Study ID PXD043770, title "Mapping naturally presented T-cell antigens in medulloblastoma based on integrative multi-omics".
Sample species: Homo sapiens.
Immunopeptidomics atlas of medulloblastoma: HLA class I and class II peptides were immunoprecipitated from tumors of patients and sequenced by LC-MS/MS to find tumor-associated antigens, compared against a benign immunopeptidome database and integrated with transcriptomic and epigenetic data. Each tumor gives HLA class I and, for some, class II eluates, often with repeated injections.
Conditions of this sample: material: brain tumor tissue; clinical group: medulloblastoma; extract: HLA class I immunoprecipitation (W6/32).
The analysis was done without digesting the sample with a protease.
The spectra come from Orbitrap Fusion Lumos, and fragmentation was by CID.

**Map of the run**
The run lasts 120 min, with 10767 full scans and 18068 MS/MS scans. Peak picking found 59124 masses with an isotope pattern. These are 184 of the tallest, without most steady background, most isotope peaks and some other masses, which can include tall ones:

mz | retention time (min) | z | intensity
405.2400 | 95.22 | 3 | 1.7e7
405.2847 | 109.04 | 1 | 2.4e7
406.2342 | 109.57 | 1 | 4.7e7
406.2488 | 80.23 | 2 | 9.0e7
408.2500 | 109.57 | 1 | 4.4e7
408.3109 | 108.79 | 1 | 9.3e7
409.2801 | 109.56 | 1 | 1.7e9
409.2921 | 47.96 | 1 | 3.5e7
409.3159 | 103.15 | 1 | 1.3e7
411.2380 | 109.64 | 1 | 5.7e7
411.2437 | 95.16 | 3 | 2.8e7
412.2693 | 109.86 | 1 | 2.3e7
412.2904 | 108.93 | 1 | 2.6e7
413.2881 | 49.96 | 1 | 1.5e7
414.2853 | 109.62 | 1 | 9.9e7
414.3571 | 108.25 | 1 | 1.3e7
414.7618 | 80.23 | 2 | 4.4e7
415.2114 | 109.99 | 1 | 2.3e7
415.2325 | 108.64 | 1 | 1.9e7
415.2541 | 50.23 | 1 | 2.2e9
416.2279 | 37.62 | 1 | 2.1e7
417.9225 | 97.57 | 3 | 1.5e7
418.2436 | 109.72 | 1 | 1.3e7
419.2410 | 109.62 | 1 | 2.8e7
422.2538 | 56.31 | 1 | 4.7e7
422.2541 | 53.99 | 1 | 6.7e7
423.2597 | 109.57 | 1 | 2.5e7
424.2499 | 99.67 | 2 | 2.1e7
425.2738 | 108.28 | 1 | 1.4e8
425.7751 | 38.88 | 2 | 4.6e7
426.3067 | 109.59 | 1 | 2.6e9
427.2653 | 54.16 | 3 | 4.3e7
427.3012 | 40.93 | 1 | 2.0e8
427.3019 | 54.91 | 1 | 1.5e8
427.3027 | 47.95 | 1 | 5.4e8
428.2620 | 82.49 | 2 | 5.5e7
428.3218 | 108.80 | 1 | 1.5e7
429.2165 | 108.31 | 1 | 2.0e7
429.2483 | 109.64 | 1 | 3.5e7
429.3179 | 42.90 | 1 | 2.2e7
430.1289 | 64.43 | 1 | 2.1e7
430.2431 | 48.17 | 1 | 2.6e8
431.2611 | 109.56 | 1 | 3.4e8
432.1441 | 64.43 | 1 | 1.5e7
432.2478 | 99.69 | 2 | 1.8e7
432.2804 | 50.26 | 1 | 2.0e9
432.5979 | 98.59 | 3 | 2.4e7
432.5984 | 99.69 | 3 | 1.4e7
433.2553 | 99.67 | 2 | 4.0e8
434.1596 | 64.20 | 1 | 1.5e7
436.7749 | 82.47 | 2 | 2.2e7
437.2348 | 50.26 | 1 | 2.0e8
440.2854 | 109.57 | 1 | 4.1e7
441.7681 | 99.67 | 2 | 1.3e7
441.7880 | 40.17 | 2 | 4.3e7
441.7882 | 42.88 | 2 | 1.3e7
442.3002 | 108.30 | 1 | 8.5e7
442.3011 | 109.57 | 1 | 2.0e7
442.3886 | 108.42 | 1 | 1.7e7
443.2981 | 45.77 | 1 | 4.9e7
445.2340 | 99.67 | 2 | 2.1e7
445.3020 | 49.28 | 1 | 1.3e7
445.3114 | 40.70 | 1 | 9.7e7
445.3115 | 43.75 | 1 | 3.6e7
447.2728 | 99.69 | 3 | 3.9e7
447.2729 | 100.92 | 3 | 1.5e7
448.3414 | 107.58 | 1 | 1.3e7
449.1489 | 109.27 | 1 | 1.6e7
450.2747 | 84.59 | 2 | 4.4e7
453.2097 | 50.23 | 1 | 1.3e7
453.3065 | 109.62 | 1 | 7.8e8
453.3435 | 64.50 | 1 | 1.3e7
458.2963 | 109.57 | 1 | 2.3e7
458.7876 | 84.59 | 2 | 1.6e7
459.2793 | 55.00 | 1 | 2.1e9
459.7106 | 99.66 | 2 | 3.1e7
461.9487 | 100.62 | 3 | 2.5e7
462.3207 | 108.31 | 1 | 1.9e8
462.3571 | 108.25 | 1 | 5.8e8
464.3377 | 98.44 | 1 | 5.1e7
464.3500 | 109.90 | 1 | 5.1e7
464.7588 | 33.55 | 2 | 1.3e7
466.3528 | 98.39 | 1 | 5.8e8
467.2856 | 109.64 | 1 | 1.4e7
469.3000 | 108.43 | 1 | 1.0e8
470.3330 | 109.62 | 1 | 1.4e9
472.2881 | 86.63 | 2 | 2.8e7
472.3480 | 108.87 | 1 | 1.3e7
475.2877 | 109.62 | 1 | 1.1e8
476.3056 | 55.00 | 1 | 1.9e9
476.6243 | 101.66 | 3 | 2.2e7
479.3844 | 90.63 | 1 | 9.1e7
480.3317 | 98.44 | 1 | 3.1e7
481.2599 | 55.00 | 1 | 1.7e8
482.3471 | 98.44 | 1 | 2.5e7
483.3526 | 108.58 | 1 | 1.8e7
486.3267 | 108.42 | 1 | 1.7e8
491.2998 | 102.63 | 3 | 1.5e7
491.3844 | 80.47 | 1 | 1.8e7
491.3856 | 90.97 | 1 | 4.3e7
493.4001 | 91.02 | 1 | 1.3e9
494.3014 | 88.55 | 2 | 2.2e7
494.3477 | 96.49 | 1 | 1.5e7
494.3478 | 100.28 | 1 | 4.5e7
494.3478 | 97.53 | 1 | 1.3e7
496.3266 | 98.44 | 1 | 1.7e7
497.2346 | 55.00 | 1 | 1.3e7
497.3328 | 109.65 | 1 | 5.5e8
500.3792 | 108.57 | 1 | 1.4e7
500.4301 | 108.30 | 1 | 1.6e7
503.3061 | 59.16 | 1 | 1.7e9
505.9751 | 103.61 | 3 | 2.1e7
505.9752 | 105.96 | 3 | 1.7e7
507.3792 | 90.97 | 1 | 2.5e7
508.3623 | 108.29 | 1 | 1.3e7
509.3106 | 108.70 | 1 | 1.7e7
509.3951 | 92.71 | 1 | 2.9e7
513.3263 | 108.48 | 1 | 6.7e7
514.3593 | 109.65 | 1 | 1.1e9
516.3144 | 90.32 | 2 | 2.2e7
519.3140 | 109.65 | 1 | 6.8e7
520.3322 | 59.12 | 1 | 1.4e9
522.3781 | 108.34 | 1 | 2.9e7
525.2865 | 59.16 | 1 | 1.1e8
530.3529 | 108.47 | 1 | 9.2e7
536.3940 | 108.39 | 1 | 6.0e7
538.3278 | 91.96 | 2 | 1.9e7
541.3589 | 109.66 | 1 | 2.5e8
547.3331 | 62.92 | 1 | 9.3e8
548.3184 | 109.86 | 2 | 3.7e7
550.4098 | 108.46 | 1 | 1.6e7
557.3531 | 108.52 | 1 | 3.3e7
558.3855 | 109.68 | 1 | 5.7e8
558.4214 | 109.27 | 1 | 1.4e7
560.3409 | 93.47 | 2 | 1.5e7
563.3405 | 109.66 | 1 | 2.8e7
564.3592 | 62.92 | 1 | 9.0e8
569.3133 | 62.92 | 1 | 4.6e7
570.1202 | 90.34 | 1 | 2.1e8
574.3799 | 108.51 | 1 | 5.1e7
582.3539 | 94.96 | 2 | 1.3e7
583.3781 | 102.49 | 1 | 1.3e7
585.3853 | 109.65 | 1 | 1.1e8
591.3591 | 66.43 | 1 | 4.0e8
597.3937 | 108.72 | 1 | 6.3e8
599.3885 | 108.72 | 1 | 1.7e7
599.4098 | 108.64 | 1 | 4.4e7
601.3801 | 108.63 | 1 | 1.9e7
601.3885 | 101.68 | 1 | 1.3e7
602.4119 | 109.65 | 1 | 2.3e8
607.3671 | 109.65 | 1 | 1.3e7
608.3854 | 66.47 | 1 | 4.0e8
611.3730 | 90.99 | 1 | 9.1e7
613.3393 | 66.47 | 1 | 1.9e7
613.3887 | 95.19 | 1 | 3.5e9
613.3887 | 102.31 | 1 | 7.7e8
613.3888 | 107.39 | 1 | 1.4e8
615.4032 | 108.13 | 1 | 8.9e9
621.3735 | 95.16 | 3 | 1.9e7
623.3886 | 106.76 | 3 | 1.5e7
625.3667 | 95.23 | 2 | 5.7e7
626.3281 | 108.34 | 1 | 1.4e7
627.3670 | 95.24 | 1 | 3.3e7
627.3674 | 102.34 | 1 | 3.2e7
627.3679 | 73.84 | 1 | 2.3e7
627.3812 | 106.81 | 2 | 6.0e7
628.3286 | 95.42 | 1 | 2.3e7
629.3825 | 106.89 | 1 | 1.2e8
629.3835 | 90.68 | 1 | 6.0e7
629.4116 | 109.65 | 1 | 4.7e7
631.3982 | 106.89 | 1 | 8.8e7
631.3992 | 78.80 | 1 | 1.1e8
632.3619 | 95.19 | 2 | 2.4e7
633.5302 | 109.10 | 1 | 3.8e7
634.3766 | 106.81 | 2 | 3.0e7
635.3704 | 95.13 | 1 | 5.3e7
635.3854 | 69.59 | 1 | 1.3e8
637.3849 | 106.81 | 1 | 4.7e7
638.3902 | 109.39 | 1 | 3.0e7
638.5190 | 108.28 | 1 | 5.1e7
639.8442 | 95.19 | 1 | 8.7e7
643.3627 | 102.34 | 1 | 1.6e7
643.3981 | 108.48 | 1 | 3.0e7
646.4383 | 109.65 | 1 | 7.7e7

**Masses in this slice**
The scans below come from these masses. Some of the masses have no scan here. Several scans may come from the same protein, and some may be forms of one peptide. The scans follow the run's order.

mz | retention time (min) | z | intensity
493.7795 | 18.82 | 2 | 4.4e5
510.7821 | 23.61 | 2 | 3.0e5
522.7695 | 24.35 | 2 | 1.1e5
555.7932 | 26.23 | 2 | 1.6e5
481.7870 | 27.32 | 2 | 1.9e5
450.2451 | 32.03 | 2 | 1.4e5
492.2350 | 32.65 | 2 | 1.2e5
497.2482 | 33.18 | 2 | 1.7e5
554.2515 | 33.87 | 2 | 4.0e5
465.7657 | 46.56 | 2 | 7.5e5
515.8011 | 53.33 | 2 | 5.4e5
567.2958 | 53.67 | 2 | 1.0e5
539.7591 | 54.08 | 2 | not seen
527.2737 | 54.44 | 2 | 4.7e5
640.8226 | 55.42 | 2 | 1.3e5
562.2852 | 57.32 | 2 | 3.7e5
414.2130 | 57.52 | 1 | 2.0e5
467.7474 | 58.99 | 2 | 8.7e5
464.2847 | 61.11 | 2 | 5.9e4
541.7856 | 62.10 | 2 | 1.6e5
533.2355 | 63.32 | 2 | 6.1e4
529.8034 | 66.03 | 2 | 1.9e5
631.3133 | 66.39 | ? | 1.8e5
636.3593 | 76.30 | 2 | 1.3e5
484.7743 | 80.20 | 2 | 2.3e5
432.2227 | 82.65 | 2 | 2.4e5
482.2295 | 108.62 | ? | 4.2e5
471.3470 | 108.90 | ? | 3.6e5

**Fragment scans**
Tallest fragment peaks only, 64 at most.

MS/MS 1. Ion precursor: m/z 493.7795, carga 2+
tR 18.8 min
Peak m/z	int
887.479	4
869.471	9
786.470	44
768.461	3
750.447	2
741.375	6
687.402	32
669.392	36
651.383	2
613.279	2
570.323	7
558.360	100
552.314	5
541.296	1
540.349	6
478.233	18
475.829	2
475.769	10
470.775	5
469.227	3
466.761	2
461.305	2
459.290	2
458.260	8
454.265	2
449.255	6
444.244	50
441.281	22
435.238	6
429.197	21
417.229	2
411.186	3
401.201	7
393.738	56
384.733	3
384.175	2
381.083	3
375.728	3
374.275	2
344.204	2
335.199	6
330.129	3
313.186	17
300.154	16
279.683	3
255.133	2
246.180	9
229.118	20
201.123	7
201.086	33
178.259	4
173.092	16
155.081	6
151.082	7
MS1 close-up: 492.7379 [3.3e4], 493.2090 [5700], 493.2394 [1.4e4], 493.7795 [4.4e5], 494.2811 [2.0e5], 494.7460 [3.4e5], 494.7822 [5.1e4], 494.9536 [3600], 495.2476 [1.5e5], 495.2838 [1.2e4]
Identified fragments:
ion	m/z
y_2	246.180
y_3	374.275
y_4	461.305
y_5	558.360
y_5²⁺	279.683
y_6	687.402
y_6²⁺	344.204
y_7	786.470
y_7²⁺	393.738
y_8²⁺	458.260
b_2	201.086
b_3	300.154
b_4	429.197
b_6	613.279
b_7	741.375
b_8	869.471
b_8²⁺	435.238
y_5-H2O	540.349
y_6-H2O	669.392
y_6-H2O²⁺	335.199
y_7-H2O	768.461
y_7-H2O²⁺	384.733
y_8-H2O²⁺	449.255
b_4-H2O	411.186
a_2	173.092
a_4	401.201
internal-EV-CO	201.123
internal-EV	229.118
internal-PSK	313.186
internal-PSKK	441.281
Proposed peptide: AEVEPSKKV
Confidence: very strong
Source protein: Microtubule-associated protein 2 (MAP2, P11137)

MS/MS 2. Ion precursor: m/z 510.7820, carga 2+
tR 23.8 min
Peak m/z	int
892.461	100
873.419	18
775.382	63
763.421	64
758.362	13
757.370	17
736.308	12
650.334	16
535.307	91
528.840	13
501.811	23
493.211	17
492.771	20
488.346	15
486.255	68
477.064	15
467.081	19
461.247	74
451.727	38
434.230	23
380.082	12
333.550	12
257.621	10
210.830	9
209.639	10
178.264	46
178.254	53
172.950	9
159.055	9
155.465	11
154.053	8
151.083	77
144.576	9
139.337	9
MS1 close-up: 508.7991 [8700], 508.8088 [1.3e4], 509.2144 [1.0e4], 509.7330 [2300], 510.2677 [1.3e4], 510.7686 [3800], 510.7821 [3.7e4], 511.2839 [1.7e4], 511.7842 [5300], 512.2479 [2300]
Identified fragments:
ion	m/z
y_5	535.307
y_6	650.334
y_7	763.421
y_8	892.461
b_4	486.255
b_7	775.382
b_7-H2O	757.370
b_7-NH3	758.362
Proposed peptide: KEIDTSTKV
Confidence: very strong
Source protein: Retinoblastoma-associated protein (RB1, P06400)

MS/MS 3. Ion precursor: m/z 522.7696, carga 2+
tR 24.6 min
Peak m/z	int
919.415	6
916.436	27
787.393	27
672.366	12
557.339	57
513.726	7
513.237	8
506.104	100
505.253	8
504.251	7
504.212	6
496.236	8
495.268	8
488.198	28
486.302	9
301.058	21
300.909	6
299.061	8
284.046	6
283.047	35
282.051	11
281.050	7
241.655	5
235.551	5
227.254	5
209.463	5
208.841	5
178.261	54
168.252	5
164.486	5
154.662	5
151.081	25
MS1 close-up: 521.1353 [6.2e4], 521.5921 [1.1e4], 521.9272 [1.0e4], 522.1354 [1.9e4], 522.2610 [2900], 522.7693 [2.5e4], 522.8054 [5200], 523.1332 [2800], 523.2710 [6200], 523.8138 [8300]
Identified fragments:
ion	m/z
y_4	486.302
y_5	557.339
y_6	672.366
y_7	787.393
y_8	916.436
b_4	488.198
Proposed peptide: KEDDAPRTI
Confidence: very strong
Source protein: Transcriptional repressor protein YY1 (YY1, P25490)

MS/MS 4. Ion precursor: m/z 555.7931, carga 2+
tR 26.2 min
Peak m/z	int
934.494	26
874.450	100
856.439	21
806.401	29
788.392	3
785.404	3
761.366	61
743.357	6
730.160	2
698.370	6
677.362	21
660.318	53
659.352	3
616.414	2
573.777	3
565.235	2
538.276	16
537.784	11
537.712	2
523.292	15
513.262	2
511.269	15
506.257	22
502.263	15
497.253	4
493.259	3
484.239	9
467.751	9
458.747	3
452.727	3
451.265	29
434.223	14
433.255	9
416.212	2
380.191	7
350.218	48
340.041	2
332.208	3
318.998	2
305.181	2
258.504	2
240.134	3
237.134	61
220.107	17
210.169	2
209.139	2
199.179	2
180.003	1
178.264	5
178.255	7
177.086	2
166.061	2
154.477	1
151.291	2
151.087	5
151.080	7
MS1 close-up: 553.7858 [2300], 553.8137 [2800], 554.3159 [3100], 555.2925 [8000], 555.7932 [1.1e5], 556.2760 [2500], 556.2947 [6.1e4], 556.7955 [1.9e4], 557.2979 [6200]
Identified fragments:
ion	m/z
y_2	177.086
y_3	305.181
y_4	434.223
y_6	660.318
y_7	761.366
y_8	874.450
y_9²⁺	506.257
b_2	237.134
b_3	350.218
b_4	451.265
b_6	677.362
b_7	806.401
b_8	934.494
b_8²⁺	467.751
b_9²⁺	511.269
y_4-H2O	416.212
y_7-H2O	743.357
y_8-H2O	856.439
y_9-H2O²⁺	497.253
b_3-H2O	332.208
b_4-H2O	433.255
b_6-H2O	659.352
b_7-H2O	788.392
b_8-H2O²⁺	458.747
b_9-H2O²⁺	502.263
a_2	209.139
internal-PEEK	484.239
Proposed peptide: VHLTPEEKSA
Confidence: very strong
Source protein: Hemoglobin subunit beta (HBB, P68871) (or a close relative)

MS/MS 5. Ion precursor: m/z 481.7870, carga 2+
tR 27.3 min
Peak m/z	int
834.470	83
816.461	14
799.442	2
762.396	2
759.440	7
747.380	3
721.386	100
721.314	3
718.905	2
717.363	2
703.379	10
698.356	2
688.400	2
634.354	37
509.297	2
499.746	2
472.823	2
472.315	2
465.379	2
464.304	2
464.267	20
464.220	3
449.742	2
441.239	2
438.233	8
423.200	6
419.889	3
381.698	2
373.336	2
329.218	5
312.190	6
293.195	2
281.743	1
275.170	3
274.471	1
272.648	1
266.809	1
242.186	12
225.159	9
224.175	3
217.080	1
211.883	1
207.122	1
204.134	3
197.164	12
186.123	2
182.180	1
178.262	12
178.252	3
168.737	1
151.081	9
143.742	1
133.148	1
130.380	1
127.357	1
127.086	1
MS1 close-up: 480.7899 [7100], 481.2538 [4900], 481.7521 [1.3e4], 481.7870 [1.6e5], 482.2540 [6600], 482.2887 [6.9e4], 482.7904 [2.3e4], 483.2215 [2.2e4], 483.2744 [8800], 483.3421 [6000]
Identified fragments:
ion	m/z
y_2	204.134
y_3	275.170
y_4	438.233
y_6	634.354
y_7	721.386
y_8	834.470
b_2	242.186
b_3	329.218
b_6	688.400
b_7	759.440
b_8	816.461
y_2-H2O	186.123
y_7-H2O	703.379
b_2-H2O	224.175
b_2-NH3	225.159
b_3-NH3	312.190
Proposed peptide: KLSPVYAGK
Confidence: very strong
Source protein: von Willebrand factor (VWF, P04275)

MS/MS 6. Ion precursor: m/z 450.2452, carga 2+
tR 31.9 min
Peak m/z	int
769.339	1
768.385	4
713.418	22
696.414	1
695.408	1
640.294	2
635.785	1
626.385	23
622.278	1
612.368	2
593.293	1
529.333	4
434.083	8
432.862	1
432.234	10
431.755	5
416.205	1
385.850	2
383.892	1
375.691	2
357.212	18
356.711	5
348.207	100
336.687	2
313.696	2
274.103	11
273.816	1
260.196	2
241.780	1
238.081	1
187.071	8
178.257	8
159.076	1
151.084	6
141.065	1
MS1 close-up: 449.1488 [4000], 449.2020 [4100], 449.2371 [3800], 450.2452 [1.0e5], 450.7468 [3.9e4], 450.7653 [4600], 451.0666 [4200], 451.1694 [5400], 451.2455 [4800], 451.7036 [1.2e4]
Identified fragments:
ion	m/z
y_2	260.196
y_5	529.333
y_6	626.385
y_6²⁺	313.696
y_7	713.418
y_7²⁺	357.212
b_2	187.071
b_3	274.103
b_7	640.294
b_8	768.385
y_7-H2O	695.408
y_7-H2O²⁺	348.207
b_7-H2O	622.278
b_8-H2O²⁺	375.691
a_2	159.076
Proposed peptide: GESPPATKI
Confidence: very strong
Source protein: Voltage-dependent L-type calcium channel subunit alpha-1C (CACNA1C, Q13936)

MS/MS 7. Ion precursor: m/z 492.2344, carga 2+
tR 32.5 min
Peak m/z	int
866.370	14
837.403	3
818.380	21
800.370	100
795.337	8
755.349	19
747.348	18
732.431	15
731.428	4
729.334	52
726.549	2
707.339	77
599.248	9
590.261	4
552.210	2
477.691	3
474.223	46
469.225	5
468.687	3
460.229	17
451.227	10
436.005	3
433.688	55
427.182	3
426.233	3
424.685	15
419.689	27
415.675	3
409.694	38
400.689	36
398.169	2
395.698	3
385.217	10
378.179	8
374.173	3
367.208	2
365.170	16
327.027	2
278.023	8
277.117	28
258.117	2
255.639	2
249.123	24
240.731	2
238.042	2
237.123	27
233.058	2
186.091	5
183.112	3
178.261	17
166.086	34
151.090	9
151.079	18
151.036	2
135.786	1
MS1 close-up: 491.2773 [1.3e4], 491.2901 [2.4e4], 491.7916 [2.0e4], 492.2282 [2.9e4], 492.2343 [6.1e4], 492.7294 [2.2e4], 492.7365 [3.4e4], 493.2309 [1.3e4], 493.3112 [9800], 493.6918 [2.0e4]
Identified fragments:
ion	m/z
y_1	166.086
y_2	237.123
y_6	599.248
y_7	755.349
y_7²⁺	378.179
b_3	385.217
b_7	747.348
b_7²⁺	374.173
b_8	818.380
b_8²⁺	409.694
b_3-H2O	367.208
b_7-H2O	729.334
b_7-H2O²⁺	365.170
b_8-H2O	800.370
b_8-H2O²⁺	400.689
Proposed peptide: EVRTGGM[+15.9949]AF
Confidence: very strong
Source protein: Fatty acid synthase (FASN, P49327)

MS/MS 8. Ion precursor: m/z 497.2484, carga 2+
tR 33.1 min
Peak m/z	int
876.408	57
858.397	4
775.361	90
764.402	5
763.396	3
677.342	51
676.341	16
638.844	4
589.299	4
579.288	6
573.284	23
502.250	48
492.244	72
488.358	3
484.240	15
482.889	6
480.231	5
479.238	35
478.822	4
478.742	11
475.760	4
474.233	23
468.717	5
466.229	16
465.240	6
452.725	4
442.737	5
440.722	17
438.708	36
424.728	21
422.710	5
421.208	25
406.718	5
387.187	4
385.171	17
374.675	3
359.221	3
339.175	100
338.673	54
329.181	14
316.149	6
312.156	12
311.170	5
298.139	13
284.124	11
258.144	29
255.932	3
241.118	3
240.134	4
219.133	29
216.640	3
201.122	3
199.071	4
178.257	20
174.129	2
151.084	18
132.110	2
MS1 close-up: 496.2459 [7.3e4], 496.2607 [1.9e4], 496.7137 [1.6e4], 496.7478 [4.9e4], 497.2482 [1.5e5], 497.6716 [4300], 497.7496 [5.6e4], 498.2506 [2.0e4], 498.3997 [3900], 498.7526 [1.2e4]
Identified fragments:
ion	m/z
y_2	219.133
y_5	502.250
y_6	573.284
b_2	258.144
b_3	421.208
b_4	492.244
b_5	589.299
b_7	775.361
b_8	876.408
b_8²⁺	438.708
y_2-H2O	201.122
y_4-H2O	387.187
y_5-H2O	484.240
b_2-H2O	240.134
b_2-NH3	241.118
b_4-H2O	474.233
b_8-H2O	858.397
internal-PGE	284.124
internal-PGET	385.171
Proposed peptide: KEYAPGETV
Confidence: very strong
Source protein: von Willebrand factor (VWF, P04275)

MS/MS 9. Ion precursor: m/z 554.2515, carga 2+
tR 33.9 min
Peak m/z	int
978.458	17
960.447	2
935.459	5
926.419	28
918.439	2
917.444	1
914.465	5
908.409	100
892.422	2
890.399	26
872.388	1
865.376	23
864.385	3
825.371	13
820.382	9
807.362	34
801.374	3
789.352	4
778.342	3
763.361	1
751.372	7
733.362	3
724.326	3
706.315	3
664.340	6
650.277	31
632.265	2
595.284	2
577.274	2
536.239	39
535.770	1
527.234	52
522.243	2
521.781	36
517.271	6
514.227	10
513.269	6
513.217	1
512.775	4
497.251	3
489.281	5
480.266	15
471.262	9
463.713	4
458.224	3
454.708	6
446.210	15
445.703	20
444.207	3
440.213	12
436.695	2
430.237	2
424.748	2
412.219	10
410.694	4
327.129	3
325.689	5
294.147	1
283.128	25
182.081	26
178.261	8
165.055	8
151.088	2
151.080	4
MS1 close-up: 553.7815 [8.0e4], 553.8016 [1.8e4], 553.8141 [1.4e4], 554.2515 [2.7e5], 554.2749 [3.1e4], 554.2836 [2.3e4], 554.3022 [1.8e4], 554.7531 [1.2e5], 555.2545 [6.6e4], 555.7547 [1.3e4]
Identified fragments:
ion	m/z
y_1	182.081
y_2	283.128
y_4	513.217
y_5	650.277
y_6	763.361
y_7	820.382
y_7²⁺	410.694
y_8²⁺	446.210
y_9	978.458
b_5	458.224
b_6	595.284
b_7	724.326
b_8	825.371
b_9	926.419
b_9²⁺	463.713
y_5-H2O	632.265
y_9-H2O	960.447
b_4-H2O	327.129
b_5-H2O	440.213
b_6-H2O	577.274
b_7-H2O	706.315
b_8-H2O	807.362
b_9-H2O	908.409
b_9-H2O²⁺	454.708
Proposed peptide: ESAGIHETTY
Confidence: very strong
Source protein: Actin, alpha cardiac muscle 1 (ACTC1, P68032) (or a close relative)

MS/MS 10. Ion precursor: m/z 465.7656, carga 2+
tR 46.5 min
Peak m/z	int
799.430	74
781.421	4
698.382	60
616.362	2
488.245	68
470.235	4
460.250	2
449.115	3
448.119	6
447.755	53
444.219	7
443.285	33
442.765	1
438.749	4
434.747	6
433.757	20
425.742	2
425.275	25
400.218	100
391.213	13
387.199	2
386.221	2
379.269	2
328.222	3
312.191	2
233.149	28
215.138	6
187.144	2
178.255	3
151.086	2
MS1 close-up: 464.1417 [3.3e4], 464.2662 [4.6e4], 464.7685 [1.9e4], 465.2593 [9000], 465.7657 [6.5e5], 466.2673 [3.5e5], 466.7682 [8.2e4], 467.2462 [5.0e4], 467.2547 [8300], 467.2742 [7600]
Identified fragments:
ion	m/z
y_2	233.149
y_4	443.285
b_3	387.199
b_4	488.245
b_6	698.382
b_7	799.430
b_7²⁺	400.218
y_2-H2O	215.138
y_3-H2O	328.222
y_4-H2O	425.275
b_4-H2O	470.235
b_7-H2O	781.421
b_7-H2O²⁺	391.213
a_4	460.250
internal-TPL	312.191
Proposed peptide: RETTPLTI
Confidence: strong
Source protein: G1/S-specific cyclin-D3 (CCND3, P30281)

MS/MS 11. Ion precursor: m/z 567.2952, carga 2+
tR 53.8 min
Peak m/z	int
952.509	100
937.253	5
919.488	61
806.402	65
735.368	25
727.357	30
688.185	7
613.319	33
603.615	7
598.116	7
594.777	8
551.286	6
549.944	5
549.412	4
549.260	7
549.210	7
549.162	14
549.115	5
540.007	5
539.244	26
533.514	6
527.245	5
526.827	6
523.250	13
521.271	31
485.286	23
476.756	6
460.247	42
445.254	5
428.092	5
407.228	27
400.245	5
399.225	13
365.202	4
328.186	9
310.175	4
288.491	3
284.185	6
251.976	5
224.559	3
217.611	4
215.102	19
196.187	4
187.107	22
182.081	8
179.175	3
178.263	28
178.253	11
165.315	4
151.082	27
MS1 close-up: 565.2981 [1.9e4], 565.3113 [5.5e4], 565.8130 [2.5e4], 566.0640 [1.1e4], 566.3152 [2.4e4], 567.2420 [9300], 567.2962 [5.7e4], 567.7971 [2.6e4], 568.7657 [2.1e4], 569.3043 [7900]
Identified fragments:
ion	m/z
y_1	182.081
y_2	310.175
y_3	407.228
y_4	521.271
y_6	735.368
y_7	806.402
y_8	919.488
y_8²⁺	460.247
b_2	215.102
b_3	328.186
b_4	399.225
b_6	613.319
b_7	727.357
b_9	952.509
b_9²⁺	476.756
a_2	187.107
Proposed peptide: DVIADVNPKY
Confidence: very strong
Source protein: Dapper homolog 1 (DACT1, Q9NYF0)

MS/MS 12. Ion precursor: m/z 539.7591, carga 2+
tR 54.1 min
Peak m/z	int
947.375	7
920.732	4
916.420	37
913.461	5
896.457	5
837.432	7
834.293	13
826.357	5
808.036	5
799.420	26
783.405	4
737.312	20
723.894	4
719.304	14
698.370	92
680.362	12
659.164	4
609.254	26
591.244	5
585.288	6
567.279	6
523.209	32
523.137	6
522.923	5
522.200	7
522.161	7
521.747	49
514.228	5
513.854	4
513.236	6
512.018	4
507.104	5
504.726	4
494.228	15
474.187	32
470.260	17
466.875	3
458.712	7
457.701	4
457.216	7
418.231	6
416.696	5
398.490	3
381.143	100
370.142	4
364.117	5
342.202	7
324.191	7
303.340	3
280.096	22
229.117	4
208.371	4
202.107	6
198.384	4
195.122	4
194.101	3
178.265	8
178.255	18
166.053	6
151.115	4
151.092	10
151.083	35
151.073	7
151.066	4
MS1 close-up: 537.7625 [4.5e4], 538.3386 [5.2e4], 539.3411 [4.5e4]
Identified fragments:
ion	m/z
y_1	166.053
y_2	280.096
y_3	381.143
y_4	494.228
y_5	609.254
y_6	737.312
b_2	229.117
b_3	342.202
b_4	470.260
b_5	585.288
b_6	698.370
b_7	799.420
b_8	913.461
y_3-NH3	364.117
y_5-H2O	591.244
y_6-H2O	719.304
b_3-H2O	324.191
b_5-H2O	567.279
b_6-H2O	680.362
Proposed peptide: EVIQDLTNM[+15.9949]
Confidence: very strong
Source protein: Protein argonaute-4 (AGO4, Q9HCK5)

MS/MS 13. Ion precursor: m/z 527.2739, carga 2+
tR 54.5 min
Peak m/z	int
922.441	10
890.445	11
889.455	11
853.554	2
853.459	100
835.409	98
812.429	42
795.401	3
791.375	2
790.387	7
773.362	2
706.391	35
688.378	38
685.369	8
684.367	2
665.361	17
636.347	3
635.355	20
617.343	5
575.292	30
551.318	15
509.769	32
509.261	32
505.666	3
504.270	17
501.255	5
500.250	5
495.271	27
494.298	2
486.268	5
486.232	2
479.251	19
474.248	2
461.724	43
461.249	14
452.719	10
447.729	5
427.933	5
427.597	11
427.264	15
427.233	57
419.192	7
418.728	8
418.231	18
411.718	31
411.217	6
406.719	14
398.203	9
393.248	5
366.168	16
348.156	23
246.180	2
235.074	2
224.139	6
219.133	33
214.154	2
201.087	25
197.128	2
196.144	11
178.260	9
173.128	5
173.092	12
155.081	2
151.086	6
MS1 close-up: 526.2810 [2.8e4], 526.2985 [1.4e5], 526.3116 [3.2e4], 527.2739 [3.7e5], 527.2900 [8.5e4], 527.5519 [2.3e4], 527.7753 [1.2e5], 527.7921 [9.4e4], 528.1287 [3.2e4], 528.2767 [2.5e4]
Identified fragments:
ion	m/z
y_2	219.133
y_3	366.168
y_4	479.251
y_5	635.355
y_6	706.391
y_7	853.459
y_7²⁺	427.233
b_2	201.087
b_3	348.156
b_4	419.192
b_5	575.292
b_6	688.378
b_7	835.409
b_8	922.441
b_8²⁺	461.724
y_5-H2O	617.343
y_7-H2O²⁺	418.231
b_8-H2O²⁺	452.719
a_2	173.092
precursor-CH4SO²⁺	495.271
internal-M[+15.9949]S	235.074
Proposed peptide: AEFARIM[+15.9949]SI
Confidence: very strong
Source protein: Alpha-actinin-1 (ACTN1, P12814)

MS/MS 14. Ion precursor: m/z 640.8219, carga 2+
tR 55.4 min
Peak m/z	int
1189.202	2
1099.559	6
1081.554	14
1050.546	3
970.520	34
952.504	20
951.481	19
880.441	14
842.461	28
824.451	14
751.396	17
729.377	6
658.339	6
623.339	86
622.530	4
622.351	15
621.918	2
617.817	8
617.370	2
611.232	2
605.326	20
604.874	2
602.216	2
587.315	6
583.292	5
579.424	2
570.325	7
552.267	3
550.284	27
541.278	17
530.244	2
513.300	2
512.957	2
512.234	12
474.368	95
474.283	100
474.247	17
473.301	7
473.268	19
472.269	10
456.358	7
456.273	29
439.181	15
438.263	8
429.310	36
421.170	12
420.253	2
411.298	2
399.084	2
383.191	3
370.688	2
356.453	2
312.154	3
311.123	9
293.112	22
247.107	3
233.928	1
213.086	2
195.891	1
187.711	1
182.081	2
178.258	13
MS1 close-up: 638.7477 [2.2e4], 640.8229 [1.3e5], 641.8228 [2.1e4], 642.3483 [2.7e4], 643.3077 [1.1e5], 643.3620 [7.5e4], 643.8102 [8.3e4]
Identified fragments:
ion	m/z
y_1	182.081
y_2	311.123
y_3	439.181
y_4	552.267
y_6	751.396
y_7	880.441
y_8	951.481
y_9	1050.546
b_5	530.244
b_6	658.339
b_7	729.377
b_8	842.461
b_9	970.520
b_10	1099.559
b_10²⁺	550.284
y_2-H2O	293.112
y_3-H2O	421.170
b_2-H2O	213.086
b_3-H2O	312.154
b_4-H2O	383.191
b_5-H2O	512.234
b_8-H2O	824.451
b_9-H2O	952.504
b_10-H2O	1081.554
b_10-H2O²⁺	541.278
Proposed peptide: ETVAEKALQEY
Confidence: very strong
Source protein: Clusterin (CLU, P10909)

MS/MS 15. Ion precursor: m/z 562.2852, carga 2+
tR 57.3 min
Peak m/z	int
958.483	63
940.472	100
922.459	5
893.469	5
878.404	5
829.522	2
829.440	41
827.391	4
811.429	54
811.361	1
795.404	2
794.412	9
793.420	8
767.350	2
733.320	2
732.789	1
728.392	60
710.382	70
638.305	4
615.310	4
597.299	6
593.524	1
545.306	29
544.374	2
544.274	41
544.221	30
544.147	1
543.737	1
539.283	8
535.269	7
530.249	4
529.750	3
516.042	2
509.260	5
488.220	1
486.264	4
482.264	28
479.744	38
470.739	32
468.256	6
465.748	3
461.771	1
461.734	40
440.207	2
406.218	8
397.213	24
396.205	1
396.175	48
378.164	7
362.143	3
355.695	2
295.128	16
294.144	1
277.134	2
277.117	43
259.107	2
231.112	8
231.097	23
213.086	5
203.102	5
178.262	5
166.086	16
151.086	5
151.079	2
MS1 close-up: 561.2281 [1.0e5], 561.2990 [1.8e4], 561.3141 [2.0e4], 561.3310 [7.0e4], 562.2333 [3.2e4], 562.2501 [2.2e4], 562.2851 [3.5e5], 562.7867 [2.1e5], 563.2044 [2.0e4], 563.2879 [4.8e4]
Identified fragments:
ion	m/z
y_1	166.086
y_2	295.128
y_3	396.175
y_4	509.260
y_5	638.305
y_7	893.469
b_2	231.097
b_4	486.264
b_5	615.310
b_6	728.392
b_7	829.440
b_8	958.483
b_8²⁺	479.744
y_2-H2O	277.117
y_3-H2O	378.164
b_2-H2O	213.086
b_4-H2O	468.256
b_5-H2O	597.299
b_6-H2O	710.382
b_6-H2O²⁺	355.695
b_7-H2O	811.429
b_7-H2O²⁺	406.218
b_8-H2O	940.472
b_8-H2O²⁺	470.739
a_2	203.102
Proposed peptide: ETVRELTEF
Confidence: very strong
Source protein: Peroxisome proliferator-activated receptor delta (PPARD, Q03181)

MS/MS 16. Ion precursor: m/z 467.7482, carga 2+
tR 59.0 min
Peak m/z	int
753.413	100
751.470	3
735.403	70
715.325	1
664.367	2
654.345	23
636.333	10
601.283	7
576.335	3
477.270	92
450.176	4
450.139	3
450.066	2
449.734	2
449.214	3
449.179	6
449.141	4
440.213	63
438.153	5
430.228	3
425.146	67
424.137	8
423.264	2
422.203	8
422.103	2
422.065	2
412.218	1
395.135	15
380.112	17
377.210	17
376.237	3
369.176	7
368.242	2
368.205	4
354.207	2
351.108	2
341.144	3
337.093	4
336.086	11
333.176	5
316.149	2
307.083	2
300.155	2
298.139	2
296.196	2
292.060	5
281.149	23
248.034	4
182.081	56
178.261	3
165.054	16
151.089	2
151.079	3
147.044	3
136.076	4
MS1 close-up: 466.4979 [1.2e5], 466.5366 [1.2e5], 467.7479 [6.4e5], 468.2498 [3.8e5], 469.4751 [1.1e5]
Identified fragments:
ion	m/z
y_1	182.081
y_2	281.149
y_4	477.270
y_5	576.335
b_7	654.345
b_8	753.413
b_4-H2O	341.144
b_5-H2O	440.213
b_7-H2O	636.333
b_8-H2O	735.403
internal-VPV	296.196
Imm-Y	136.076
Proposed peptide: EAASVPVVY
Confidence: very strong
Source protein: Fatty acid synthase (FASN, P49327)

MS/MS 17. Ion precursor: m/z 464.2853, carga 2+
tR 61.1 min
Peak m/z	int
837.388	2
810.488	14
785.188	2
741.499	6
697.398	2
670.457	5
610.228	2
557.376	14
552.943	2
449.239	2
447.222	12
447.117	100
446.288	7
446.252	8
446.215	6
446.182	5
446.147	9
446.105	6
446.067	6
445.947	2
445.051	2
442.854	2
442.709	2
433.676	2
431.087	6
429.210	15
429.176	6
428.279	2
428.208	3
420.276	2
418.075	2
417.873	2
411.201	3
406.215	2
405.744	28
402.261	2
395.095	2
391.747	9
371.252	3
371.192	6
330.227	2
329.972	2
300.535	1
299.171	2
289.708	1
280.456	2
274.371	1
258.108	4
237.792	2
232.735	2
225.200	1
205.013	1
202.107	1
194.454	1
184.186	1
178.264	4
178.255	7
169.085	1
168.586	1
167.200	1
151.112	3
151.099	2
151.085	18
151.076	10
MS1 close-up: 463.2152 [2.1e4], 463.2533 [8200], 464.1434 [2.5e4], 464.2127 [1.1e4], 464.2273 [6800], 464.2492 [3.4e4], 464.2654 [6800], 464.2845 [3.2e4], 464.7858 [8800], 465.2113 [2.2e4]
Identified fragments:
ion	m/z
y_5	557.376
y_6	670.457
y_7	741.499
y_7²⁺	371.252
b_3	258.108
b_4	371.192
b_7	697.398
b_8	810.488
b_8²⁺	405.744
Proposed peptide: GEALGRLLV
Confidence: very strong
Source protein: Hemoglobin subunit beta (HBB, P68871) (or a close relative)

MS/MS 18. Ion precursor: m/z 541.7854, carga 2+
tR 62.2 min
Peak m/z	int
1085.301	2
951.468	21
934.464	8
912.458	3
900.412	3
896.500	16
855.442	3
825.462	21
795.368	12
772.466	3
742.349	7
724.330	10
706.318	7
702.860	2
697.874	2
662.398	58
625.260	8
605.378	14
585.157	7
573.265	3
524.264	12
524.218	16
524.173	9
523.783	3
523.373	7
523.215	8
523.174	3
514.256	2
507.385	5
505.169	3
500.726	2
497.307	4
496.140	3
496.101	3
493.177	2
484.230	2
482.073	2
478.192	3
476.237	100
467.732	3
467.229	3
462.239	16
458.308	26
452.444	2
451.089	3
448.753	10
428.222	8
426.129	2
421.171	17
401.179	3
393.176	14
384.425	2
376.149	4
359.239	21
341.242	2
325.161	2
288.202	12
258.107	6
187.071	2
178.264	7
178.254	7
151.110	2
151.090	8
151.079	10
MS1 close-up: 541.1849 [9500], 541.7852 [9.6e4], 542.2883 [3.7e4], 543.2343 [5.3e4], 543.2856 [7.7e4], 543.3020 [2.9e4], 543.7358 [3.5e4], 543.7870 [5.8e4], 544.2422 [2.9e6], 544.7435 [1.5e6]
Identified fragments:
ion	m/z
y_2	288.202
y_3	359.239
y_4	458.308
y_5	605.378
y_6	662.398
y_7	825.462
y_8	896.500
y_8²⁺	448.753
b_2	187.071
b_3	258.107
b_4	421.171
b_5	478.192
b_6	625.260
b_7	724.330
b_8	795.368
b_9	951.468
b_9²⁺	476.237
b_7-H2O	706.318
b_9-H2O²⁺	467.229
a_4	393.176
b_9-H2O²⁺ M+1	467.732
Proposed peptide: GEAYGFVARI
Confidence: very strong
Source protein: von Willebrand factor (VWF, P04275)

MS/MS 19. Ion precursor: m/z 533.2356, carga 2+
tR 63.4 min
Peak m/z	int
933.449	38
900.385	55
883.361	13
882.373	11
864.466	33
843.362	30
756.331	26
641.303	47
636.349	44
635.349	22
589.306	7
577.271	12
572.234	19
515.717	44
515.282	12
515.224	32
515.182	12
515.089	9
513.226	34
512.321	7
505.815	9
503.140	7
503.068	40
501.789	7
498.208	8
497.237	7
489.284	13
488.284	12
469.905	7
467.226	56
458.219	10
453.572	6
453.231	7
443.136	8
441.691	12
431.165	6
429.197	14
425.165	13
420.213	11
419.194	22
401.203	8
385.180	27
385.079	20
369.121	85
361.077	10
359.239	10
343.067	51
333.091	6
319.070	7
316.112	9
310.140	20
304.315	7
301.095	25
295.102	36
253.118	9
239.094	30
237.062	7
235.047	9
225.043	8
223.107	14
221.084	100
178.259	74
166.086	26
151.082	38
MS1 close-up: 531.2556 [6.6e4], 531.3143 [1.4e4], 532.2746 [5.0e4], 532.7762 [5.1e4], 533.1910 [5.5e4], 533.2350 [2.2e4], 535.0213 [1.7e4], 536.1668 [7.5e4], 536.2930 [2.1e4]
Identified fragments:
ion	m/z
y_1	166.086
y_2	223.107
y_3	310.140
y_4	425.165
y_5	572.234
b_5	641.303
b_6	756.331
b_7	843.362
b_8	900.385
b_8-H2O	882.373
b_8-NH3	883.361
b_8-H2O²⁺	441.691
Proposed peptide: QHDLFDSGF
Confidence: very strong
Source protein: THO complex subunit 4 (ALYREF, Q86V81)
Probable second peptide in the scan: AEDLFEARI/2 at m/z 532.27, with b_3 316.112, y_3 359.239, b_4 429.197, y_4 488.284, y_5 635.349

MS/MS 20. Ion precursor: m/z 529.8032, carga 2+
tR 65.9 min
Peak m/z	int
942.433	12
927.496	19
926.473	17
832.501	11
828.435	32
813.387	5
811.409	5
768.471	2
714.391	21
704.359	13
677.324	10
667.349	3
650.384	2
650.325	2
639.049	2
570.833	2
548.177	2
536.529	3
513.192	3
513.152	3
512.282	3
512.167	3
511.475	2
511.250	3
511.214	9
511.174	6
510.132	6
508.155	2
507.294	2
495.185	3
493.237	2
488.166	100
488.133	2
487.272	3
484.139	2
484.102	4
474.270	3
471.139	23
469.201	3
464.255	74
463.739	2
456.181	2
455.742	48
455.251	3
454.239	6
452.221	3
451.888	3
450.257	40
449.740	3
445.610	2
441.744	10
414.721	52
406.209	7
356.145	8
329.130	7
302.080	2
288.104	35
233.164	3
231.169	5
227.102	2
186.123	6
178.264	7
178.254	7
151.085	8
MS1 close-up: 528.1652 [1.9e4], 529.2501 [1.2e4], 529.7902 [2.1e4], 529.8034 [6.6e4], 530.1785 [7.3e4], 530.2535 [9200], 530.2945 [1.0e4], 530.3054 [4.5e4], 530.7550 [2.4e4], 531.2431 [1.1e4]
Identified fragments:
ion	m/z
y_2	231.169
y_7	832.501
b_2	227.102
b_4	454.239
b_6	714.391
b_7	828.435
b_7²⁺	414.721
b_8	927.496
b_8²⁺	464.255
b_7-NH3	811.409
b_7-NH3²⁺	406.209
b_8-H2O²⁺	455.251
b_8-NH3²⁺	455.742
internal-FLNV	474.270
Proposed peptide: PEARFLNVI
Confidence: very strong
Source protein: Lysine-specific demethylase 4B (KDM4B, O94953)

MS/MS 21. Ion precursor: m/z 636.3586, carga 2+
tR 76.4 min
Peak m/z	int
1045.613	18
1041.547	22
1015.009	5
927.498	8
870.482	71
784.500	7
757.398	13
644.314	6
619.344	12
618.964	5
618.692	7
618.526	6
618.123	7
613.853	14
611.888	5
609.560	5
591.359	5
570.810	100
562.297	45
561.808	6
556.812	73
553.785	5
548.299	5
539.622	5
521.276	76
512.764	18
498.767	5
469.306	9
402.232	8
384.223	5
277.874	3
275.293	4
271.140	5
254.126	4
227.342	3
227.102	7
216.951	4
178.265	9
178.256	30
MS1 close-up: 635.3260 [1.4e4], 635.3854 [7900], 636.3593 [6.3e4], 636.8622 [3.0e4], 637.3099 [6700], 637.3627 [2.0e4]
Identified fragments:
ion	m/z
y_4	402.232
y_7	784.500
y_9	1045.613
b_2	227.102
b_5	644.314
b_6	757.398
b_7	870.482
b_8	927.498
b_9	1041.547
b_9²⁺	521.276
b_10²⁺	570.810
y_4-H2O	384.223
b_9-NH3²⁺	512.764
b_10-H2O²⁺	561.808
b_10-NH3²⁺	562.297
internal-GNV	271.140
Proposed peptide: PENFRLLGNVL
Confidence: very strong
Source protein: Hemoglobin subunit beta (HBB, P68871) (or a close relative)

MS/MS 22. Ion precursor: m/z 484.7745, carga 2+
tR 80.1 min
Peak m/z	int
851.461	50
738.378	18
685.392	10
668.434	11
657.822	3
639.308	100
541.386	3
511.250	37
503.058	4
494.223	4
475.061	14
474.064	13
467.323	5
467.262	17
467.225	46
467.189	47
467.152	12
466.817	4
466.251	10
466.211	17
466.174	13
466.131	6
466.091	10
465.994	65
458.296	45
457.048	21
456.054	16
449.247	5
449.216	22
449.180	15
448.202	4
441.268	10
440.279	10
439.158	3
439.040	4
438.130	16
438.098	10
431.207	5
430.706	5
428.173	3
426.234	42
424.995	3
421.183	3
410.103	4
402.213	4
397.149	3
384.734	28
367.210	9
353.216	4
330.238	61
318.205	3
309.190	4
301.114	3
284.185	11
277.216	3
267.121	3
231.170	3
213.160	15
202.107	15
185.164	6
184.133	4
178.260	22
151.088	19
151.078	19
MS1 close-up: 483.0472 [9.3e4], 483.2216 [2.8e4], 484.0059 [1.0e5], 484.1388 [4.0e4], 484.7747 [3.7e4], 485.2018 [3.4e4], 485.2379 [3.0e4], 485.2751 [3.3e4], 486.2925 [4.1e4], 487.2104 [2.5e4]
Identified fragments:
ion	m/z
y_2	231.170
y_3	330.238
y_4	458.296
y_6	668.434
b_3	301.114
b_5	511.250
b_6	639.308
b_7	738.378
b_8	851.461
y_2-H2O	213.160
y_4-NH3	441.268
b_5-NH3	494.223
Proposed peptide: GENPLQVLV
Confidence: very strong
Source protein: Small ribosomal subunit protein uS7 (RPS5, P46782)

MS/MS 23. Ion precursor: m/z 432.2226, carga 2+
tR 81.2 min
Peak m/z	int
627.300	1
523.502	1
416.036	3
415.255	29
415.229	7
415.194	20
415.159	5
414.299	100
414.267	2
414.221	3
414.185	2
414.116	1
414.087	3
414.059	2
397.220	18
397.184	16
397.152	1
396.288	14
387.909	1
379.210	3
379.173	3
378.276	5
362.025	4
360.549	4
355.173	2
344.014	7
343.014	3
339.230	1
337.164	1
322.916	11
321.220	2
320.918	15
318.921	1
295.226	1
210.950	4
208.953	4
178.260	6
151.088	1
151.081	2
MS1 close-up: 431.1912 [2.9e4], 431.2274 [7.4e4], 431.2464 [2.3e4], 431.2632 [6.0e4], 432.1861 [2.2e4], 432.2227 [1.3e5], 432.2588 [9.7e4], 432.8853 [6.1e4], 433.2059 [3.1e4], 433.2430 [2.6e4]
Identified fragments: nothing assigned
Proposed peptide: unidentified

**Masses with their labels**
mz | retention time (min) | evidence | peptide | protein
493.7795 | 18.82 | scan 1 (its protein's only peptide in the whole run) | AEVEPSKKV | MAP2 (rests on one peptide)
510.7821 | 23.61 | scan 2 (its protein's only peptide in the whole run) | KEIDTSTKV | RB1 (rests on one peptide)
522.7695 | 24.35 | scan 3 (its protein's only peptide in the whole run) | KEDDAPRTI | YY1 (rests on one peptide)
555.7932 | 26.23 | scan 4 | VHLTPEEKSA | HBB (or a close relative)
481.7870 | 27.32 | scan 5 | KLSPVYAGK | VWF
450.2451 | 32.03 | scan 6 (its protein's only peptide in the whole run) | GESPPATKI | CACNA1C (rests on one peptide)
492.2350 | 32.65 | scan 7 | EVRTGGM[+15.9949]AF | FASN
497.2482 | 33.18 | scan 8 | KEYAPGETV | VWF
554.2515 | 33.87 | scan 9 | ESAGIHETTY | ACTC1 (or a close relative)
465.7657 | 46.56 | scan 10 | RETTPLTI | CCND3
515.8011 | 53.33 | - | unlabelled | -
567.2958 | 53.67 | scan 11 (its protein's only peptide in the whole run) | DVIADVNPKY | DACT1 (rests on one peptide)
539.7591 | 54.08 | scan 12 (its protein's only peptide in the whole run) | EVIQDLTNM[+15.9949] | AGO4 (rests on one peptide)
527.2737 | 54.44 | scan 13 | AEFARIM[+15.9949]SI | ACTN1
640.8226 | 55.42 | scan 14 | ETVAEKALQEY | CLU
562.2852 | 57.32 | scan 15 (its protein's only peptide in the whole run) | ETVRELTEF | PPARD (rests on one peptide)
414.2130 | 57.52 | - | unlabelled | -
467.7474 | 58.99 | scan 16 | EAASVPVVY | FASN
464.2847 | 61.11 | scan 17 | GEALGRLLV | HBB (or a close relative)
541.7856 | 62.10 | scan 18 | GEAYGFVARI | VWF
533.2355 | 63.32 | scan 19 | QHDLFDSGF | ALYREF
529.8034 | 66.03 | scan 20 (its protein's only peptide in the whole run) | PEARFLNVI | KDM4B (rests on one peptide)
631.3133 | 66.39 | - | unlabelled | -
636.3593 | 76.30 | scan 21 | PENFRLLGNVL | HBB (or a close relative)
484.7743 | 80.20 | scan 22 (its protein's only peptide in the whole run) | GENPLQVLV | RPS5 (rests on one peptide)
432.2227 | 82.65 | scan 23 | unlabelled | -
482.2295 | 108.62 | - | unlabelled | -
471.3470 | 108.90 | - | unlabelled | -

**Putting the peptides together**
- Scans 4, 17 and 21: 3 peptides of Hemoglobin subunit beta (HBB, P68871). These scans cover residues 2-11, 26-34 and 101-111 of its 147 residues. 2 of the peptides could also come from a close relative.
- Scans 5, 8 and 18: 3 peptides of von Willebrand factor (VWF, P04275). These scans cover residues 131-140, 511-519 and 834-842 of its 2813 residues.
- Scans 7 and 16: 2 peptides of Fatty acid synthase (FASN, P49327). These scans cover residues 674-682 and 1644-1652 of its 2511 residues.